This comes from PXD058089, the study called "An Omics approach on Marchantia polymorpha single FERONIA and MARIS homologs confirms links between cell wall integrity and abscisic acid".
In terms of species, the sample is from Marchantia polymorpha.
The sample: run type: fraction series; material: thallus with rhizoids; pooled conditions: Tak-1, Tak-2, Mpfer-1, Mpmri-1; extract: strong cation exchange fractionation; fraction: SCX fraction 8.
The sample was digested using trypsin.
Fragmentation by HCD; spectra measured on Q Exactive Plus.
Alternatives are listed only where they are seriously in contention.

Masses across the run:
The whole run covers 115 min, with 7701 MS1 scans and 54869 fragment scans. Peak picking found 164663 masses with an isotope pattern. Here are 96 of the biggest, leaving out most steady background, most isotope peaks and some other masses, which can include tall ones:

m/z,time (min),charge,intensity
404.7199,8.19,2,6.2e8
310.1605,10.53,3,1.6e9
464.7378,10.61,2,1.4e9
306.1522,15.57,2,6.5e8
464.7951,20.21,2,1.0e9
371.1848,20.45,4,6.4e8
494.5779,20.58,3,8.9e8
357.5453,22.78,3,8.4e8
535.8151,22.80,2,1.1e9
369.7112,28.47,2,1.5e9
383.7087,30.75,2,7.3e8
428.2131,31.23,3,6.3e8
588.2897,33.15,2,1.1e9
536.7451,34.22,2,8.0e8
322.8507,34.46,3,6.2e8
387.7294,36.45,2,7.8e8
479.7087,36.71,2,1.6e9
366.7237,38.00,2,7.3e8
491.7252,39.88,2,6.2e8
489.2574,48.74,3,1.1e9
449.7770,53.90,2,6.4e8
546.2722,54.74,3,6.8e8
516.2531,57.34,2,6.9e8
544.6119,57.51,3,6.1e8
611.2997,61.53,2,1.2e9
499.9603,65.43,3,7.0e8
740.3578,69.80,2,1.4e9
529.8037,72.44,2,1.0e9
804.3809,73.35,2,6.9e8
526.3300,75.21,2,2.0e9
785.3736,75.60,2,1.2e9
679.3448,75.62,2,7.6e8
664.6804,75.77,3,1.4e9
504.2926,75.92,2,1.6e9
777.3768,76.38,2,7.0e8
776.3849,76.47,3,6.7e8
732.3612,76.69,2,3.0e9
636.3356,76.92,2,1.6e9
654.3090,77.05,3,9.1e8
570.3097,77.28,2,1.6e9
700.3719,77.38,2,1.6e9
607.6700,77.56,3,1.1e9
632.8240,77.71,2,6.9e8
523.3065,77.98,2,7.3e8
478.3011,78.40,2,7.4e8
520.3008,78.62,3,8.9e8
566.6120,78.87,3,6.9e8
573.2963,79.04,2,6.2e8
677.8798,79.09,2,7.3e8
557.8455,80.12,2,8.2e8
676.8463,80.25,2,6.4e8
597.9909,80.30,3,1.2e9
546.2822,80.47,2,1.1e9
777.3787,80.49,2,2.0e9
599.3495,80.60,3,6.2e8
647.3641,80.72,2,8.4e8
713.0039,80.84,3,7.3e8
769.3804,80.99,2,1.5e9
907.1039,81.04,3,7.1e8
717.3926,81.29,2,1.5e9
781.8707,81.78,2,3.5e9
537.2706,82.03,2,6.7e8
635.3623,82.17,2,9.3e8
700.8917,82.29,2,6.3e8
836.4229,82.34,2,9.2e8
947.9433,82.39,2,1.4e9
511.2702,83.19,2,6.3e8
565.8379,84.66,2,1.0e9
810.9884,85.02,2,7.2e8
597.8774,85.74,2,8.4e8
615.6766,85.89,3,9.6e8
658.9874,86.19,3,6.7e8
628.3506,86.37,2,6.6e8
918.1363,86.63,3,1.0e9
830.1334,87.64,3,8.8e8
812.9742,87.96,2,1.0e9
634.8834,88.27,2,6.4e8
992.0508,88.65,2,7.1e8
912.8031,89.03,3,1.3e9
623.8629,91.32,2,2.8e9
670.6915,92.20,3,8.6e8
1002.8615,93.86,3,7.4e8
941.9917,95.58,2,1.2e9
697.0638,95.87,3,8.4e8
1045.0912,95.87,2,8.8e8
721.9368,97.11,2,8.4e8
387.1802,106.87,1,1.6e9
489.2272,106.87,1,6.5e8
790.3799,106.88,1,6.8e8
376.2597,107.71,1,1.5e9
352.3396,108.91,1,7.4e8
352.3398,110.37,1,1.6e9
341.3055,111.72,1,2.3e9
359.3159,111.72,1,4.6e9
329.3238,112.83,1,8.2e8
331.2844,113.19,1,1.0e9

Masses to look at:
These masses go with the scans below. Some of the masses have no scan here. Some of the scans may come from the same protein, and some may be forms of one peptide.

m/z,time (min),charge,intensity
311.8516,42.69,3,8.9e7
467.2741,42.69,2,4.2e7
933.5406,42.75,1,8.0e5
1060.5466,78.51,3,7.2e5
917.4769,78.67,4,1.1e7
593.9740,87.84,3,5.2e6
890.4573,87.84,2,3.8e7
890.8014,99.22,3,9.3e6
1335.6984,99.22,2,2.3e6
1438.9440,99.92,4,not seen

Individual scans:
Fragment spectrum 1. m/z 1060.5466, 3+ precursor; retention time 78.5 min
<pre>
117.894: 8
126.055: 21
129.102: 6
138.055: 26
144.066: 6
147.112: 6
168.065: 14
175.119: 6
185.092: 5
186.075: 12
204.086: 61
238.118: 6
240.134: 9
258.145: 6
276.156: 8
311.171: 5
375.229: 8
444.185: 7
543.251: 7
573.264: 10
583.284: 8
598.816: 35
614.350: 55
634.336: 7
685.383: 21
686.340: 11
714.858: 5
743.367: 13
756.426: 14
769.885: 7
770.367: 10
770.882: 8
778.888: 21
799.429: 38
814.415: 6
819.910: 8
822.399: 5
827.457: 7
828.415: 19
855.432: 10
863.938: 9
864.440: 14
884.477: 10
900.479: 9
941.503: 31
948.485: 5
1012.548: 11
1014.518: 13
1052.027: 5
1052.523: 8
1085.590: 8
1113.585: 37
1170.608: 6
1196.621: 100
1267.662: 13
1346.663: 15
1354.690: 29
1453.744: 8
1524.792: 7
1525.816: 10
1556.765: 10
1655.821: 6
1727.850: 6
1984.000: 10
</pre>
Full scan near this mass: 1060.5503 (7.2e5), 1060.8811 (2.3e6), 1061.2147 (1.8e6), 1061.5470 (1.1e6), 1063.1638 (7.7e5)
Assignments:
1196.621: y14+
614.350: y6+
799.429: b7+
1113.585: b10+
598.816: y14++
941.503: y11+
1354.690: y16+
685.383: y7+
778.888: b17++
828.415: b18++
864.440: b19++ isotope
756.426: y8+
1014.518: b9+
743.367: b16++
1267.662: y15+
686.340: b6+
1012.548: y12+
1984.000: b22+
855.432: b19-NH3++
884.477: y10+
770.367: b17-NH3++
1556.765: b17+
573.264: b5+
240.134: int. AAP
863.938: b19++
900.479: b8+
375.229: y3+
819.910: b18-NH3++
1453.744: y17+
276.156: y2+
1085.590: a10+
827.457: y9+
769.885: b17-H2O++
1524.792: y18+
634.336: y15++
1170.608: b11+
129.102: y1-H2O+
258.145: y2-H2O+
147.112: y1+
1655.821: b18+
714.858: b15++
185.092: int. PS
948.485: b21-NH3++
311.171: int. AAAP
Candidate: RSVDDLITNVGSGGGGAVAVSAPSAGGAAAPAAVEK (99%)
Protein: 60S acidic ribosomal protein P1 (AXG93_1275s1220, A0A176VN31)

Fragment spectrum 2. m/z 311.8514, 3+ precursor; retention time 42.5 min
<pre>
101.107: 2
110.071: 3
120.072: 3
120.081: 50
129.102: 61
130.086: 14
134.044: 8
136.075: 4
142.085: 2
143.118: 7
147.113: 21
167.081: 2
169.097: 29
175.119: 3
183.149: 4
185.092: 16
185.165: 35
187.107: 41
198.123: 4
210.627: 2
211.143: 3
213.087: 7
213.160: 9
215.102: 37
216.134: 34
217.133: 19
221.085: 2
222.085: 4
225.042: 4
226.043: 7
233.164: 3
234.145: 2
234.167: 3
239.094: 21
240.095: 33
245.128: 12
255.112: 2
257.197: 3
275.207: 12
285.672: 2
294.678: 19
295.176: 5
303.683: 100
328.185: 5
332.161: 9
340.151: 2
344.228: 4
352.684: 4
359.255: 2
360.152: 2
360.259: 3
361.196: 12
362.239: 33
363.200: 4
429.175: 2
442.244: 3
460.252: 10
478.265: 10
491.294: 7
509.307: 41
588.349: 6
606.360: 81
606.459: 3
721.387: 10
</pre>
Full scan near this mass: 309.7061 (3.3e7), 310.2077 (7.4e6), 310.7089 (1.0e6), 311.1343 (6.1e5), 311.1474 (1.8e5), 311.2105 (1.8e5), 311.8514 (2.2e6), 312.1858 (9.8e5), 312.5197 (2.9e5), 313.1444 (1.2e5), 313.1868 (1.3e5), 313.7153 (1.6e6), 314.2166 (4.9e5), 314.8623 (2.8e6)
Assignments:
303.683: y5++
606.360: y5+
129.102: y1-H2O+
120.081: immonium F
509.307: y4+
187.107: int. VD-CO
215.102: int. VD
185.165: a2+
216.134: int. SK
362.239: y3+
147.113: y1+
217.133: int. PF-CO
294.678: y5-H2O++
185.092: int. DP-CO
130.086: y1-NH3+
245.128: int. PF
275.207: y2+
361.196: y6++
721.387: y6+
460.252: int. PFSK
332.161: int. PFS
213.160: b2+
491.294: y4-H2O+
213.087: int. DP
588.349: y5-H2O+
328.185: b3+
198.123: int. SK-H2O
363.200: int. FSK
344.228: y3-H2O+
352.684: y6-NH3++
257.197: y2-H2O+
360.152: int. DPF
101.107: immonium K
Candidate: IVDPFSKK (99%)
Protein: Small ribosomal subunit protein eS1 (AXG93_4666s1090, A0A176W283)

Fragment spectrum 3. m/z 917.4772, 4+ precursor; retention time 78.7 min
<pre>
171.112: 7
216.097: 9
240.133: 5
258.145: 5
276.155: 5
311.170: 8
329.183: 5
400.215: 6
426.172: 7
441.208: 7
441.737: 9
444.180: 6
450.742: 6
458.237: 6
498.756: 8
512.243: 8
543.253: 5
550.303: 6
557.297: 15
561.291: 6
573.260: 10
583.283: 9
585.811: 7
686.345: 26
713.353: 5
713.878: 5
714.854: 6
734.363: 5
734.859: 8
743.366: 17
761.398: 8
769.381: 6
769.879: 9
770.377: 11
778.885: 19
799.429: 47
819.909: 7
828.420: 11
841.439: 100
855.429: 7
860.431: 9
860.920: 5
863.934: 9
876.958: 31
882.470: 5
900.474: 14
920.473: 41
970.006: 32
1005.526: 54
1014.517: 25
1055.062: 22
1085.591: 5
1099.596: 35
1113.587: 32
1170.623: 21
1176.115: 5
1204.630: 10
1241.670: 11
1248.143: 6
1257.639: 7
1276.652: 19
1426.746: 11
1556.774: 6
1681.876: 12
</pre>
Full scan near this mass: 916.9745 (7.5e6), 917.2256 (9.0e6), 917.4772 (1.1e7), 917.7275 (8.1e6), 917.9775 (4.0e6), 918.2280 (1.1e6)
Assignments:
841.439: y18++
1005.526: y22++
799.429: b7+
920.473: y20++
1099.596: y10+
970.006: y21++
1113.587: b10+
876.958: y19++
686.345: b6+
1014.517: b9+
1055.062: y23++
778.885: b17++
1276.652: y30++
743.366: b16++
557.297: b10++
900.474: b8+
1681.876: y18+
770.377: b17-NH3++
1426.746: y15+
828.420: b18++
1241.670: y12+
573.260: b5+
1204.630: y28++
769.879: b17-H2O++
216.097: int. TN
441.737: b8-H2O++
863.934: b19++
311.170: y8+++
761.398: y6+
498.756: b9-H2O++
734.859: b16-NH3++
585.811: b11++
1257.639: b12+
819.909: b18-NH3++
171.112: int. AV
855.429: b19-NH3++
441.208: b4-NH3+
450.742: b8++
561.291: y18+++
714.854: b15++
1556.774: b17+
550.303: y10++
458.237: b4+
400.215: b7++
240.133: int. AAP
258.145: y2-H2O+
713.878: y15++
1085.591: a10+
734.363: b16-H2O++
882.470: b8-H2O+
276.155: y2+
329.183: int. ITN
1176.115: y27++
Candidate: RSVDDLITNVGSGGGGAVAVSAPSAGGAAAPAAVEKVEEK selected as M+2 (99%)
Protein: 60S acidic ribosomal protein P1 (AXG93_1275s1220, A0A176VN31)

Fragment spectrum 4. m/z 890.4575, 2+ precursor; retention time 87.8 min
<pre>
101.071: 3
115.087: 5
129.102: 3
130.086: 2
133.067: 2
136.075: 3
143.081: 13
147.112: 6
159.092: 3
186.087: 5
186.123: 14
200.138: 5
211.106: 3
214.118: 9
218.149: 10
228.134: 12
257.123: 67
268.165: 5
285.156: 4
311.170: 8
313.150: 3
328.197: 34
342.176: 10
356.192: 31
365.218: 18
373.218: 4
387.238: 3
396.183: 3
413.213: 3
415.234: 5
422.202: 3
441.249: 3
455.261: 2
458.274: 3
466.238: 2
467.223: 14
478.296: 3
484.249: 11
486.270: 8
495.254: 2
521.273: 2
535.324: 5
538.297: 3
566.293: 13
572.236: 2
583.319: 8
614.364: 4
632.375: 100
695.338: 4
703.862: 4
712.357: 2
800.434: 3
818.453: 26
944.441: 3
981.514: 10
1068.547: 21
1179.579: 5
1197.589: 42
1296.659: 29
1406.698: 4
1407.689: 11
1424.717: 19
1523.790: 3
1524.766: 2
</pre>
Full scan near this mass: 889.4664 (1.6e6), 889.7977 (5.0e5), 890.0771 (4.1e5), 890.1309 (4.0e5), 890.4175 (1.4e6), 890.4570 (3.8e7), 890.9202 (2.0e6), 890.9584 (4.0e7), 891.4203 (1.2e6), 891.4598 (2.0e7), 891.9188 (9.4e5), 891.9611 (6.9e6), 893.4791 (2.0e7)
Assignments:
632.375: y6+
257.123: b3+
1197.589: y10+
328.197: a4+
356.192: b4+
1296.659: y11+
818.453: y7+
1068.547: y9+
1424.717: y12+
365.218: y3+
467.223: b5-NH3+
186.123: int. NV-CO
143.081: b2+
566.293: b6-NH3+
228.134: int. VQ
1407.689: y12-NH3+
484.249: b5+
218.149: y2+
981.514: y8+
342.176: int. NVQ
214.118: int. NV
583.319: b6+
486.270: int. PGLFA
147.112: y1+
415.234: int. PGLF
200.138: y2-H2O+
115.087: a2+
186.087: int. AN
535.324: y5+
1179.579: y10-H2O+
268.165: int. PGL
1406.698: y12-H2O+
695.338: b7-NH3+
703.862: y12-H2O++
285.156: int. ANV
136.075: immonium Y
478.296: y4+
129.102: y1-H2O+
1523.790: y13+
101.071: immonium Q
159.092: immonium W
944.441: b9-H2O+
413.213: int. ANVQ
466.238: b5-H2O+
130.086: y1-NH3+
712.357: b7+
Candidate: AANVQVESYWPGLFAK (99%)
Protein: 60S acidic ribosomal protein P1 (AXG93_1275s1220, A0A176VN31)

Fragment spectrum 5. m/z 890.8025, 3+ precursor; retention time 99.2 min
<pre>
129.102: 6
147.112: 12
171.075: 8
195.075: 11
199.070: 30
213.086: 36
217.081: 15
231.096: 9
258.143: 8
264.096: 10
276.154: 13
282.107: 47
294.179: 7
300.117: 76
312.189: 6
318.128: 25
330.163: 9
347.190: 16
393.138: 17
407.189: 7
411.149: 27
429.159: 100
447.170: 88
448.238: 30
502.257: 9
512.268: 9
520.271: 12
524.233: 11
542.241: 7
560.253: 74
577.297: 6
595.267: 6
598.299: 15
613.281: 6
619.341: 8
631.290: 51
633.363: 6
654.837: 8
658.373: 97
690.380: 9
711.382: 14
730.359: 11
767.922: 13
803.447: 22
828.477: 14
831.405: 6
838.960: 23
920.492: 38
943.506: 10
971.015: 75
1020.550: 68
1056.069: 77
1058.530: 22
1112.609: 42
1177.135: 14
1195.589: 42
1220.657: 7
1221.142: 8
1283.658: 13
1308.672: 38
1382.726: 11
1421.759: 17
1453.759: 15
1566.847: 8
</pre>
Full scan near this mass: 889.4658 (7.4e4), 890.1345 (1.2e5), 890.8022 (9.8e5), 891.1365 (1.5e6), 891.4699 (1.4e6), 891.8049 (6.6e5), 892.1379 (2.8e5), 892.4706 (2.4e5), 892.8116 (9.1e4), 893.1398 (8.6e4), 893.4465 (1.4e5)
Assignments:
429.159: b4-H2O+
658.373: y6+
447.170: b4+
1056.069: y20++
300.117: b3-H2O+
971.015: y18++
560.253: b5+
1020.550: y19++
631.290: b6+
1112.609: y21++
1195.589: y11+
1308.672: y12+
920.492: y17++
213.086: b2-H2O+
448.238: y4+
199.070: int. SE-H2O
318.128: b3+
838.960: y16++
803.447: y15++
1058.530: y10+
1421.759: y13+
347.190: y3+
217.081: int. SE
598.299: y11++
828.477: y8+
711.382: y13++
1177.135: y22++
276.154: y2+
767.922: y14++
147.112: y1+
730.359: b7+
943.506: y9+
231.096: b2+
330.163: y3-NH3+
512.268: int. PITAE
654.837: y12++
258.143: y2-H2O+
294.179: int. PIT-H2O
1220.657: y23++
542.241: b5-H2O+
407.189: int. TYAA
831.405: b8+
312.189: int. PIT
129.102: y1-H2O+
613.281: b6-H2O+
Candidate: [Acetyl]-STSELAVTYAALILHDDGIPITAEK (99%)
Protein: 60S acidic ribosomal protein P1 (AXG93_1275s1220, A0A176VN31)

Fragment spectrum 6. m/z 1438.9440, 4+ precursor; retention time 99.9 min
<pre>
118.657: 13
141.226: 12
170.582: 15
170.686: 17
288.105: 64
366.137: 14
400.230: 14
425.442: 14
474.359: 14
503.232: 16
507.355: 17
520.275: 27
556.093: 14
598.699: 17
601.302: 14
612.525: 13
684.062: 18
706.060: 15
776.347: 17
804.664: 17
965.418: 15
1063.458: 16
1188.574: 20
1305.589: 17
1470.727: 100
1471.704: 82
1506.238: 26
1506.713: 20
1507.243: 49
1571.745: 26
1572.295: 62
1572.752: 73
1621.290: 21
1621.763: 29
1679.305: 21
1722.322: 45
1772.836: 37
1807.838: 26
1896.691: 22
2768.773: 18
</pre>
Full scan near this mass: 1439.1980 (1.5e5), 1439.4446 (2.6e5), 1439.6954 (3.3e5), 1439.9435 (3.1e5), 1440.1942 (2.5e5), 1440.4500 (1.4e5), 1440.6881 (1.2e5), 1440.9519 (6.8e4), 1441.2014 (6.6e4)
Assignments: none made
Candidate: no reliable match

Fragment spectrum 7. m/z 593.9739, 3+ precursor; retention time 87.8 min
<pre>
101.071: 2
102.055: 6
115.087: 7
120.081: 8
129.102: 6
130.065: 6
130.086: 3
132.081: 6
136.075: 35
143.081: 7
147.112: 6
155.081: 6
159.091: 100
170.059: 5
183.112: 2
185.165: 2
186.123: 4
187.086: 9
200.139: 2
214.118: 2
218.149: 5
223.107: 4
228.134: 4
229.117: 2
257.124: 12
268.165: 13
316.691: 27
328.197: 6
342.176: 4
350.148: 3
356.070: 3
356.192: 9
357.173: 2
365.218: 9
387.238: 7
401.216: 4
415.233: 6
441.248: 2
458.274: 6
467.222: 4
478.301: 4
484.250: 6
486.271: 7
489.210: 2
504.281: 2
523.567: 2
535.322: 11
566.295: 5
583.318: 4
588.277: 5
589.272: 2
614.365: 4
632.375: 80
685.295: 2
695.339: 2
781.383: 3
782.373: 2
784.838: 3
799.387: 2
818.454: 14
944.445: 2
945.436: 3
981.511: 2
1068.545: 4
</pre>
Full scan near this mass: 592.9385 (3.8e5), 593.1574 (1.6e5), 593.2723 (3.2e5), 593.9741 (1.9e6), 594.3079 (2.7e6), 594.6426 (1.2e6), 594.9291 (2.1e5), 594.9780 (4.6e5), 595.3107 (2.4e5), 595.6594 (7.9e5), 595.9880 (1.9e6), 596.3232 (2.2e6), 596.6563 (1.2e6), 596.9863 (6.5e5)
Same neutral mass as scan 4, in a different charge state and at about the same time. Recurring here: that scan's y2+, y3+, y4+, y5+, y6+, y7+, y8+ and y9+.
Assignments:
159.091: immonium W
632.375: y6+
136.075: immonium Y
316.691: y6++
818.454: y7+
268.165: y5++
257.124: b3+
535.322: y5+
365.218: y3+
356.192: b4+
120.081: immonium F
115.087: a2+
143.081: b2+
486.271: int. PGLFA
155.081: int. PG
415.233: int. PGLF
484.250: b5+
102.055: immonium E
147.112: y1+
328.197: a4+
129.102: y1-H2O+
566.295: b6-NH3+
218.149: y2+
186.123: int. NV-CO
583.318: b6+
1068.545: y9+
401.216: y7-NH3++
228.134: int. VQ
467.222: b5-NH3+
342.176: int. NVQ
478.301: y4+
781.383: b8-H2O+
130.086: y1-NH3+
350.148: int. YW
945.436: b9-NH3+
441.248: int. NVQV
944.445: b9-H2O+
981.511: y8+
782.373: b8-NH3+
214.118: int. NV
357.173: int. QVE
200.139: y2-H2O+
695.339: b7-NH3+
101.071: immonium Q
799.387: b8+
229.117: int. VE
183.112: y3++
Candidate: AANVQVESYWPGLFAK (99%)
Protein: 60S acidic ribosomal protein P1 (AXG93_1275s1220, A0A176VN31)

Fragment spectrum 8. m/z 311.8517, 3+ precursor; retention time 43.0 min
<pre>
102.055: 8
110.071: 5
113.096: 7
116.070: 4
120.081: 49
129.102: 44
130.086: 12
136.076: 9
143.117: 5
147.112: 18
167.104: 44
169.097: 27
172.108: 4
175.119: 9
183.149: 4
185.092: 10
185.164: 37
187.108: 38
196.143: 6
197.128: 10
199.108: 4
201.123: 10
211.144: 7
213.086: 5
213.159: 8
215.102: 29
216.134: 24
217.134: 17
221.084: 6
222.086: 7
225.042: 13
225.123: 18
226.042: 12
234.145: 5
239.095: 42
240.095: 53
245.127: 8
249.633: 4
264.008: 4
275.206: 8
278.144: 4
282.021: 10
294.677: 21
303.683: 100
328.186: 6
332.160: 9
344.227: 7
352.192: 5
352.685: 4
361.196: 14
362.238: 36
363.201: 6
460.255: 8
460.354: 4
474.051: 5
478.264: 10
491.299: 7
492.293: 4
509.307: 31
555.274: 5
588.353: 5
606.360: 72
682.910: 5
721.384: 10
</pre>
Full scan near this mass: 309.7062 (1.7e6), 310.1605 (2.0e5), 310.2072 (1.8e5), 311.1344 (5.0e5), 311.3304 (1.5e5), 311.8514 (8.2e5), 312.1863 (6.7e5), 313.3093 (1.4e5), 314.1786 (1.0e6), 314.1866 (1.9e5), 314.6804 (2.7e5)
Same precursor as scan 2. Shared peaks include that scan's y1+, y2+, y3+, y4+, y5+, y5++, y6+ and y6++.
Assignments:
303.683: y5++
606.360: y5+
120.081: immonium F
129.102: y1-H2O+
187.108: int. VD-CO
185.164: a2+
362.238: y3+
509.307: y4+
215.102: int. VD
216.134: int. SK
294.677: y5-H2O++
147.112: y1+
217.134: int. PF-CO
361.196: y6++
130.086: y1-NH3+
185.092: int. DP-CO
721.384: y6+
332.160: int. PFS
213.159: b2+
275.206: y2+
245.127: int. PF
460.255: int. PFSK
344.227: y3-H2O+
491.299: y4-H2O+
363.201: int. FSK
328.186: b3+
588.353: y5-H2O+
352.192: y6-H2O++
213.086: int. DP
352.685: y6-NH3++
Candidate: IVDPFSKK (99%)
Protein: Small ribosomal subunit protein eS1 (AXG93_4666s1090, A0A176W283)

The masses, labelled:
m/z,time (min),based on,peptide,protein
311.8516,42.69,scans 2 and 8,IVDPFSKK,Small ribosomal subunit protein eS1 (A0A176W283)
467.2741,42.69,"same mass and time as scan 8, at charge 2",IVDPFSKK,Small ribosomal subunit protein eS1 (A0A176W283)
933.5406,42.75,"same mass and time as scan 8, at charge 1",IVDPFSKK,Small ribosomal subunit protein eS1 (A0A176W283)
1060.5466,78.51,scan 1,RSVDDLITNVGSGGGGAVAVSAPSAGGAAAPAAVEK,60S acidic ribosomal protein P1 (A0A176VN31)
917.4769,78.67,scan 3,RSVDDLITNVGSGGGGAVAVSAPSAGGAAAPAAVEKVEEK selected as M+2,60S acidic ribosomal protein P1 (A0A176VN31)
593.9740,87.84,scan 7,AANVQVESYWPGLFAK,60S acidic ribosomal protein P1 (A0A176VN31)
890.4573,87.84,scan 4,AANVQVESYWPGLFAK,60S acidic ribosomal protein P1 (A0A176VN31)
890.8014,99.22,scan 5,[Acetyl]-STSELAVTYAALILHDDGIPITAEK,60S acidic ribosomal protein P1 (A0A176VN31)
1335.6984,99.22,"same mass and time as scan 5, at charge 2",[Acetyl]-STSELAVTYAALILHDDGIPITAEK,60S acidic ribosomal protein P1 (A0A176VN31)
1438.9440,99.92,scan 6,not assigned,-

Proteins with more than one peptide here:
- Scans 1, 3, 4, 5 and 7: 4 peptides of 60S acidic ribosomal protein P1 (AXG93_1275s1220, A0A176VN31). These scans cover residues 2-26, 33-48 and 53-92 of its 110 residues.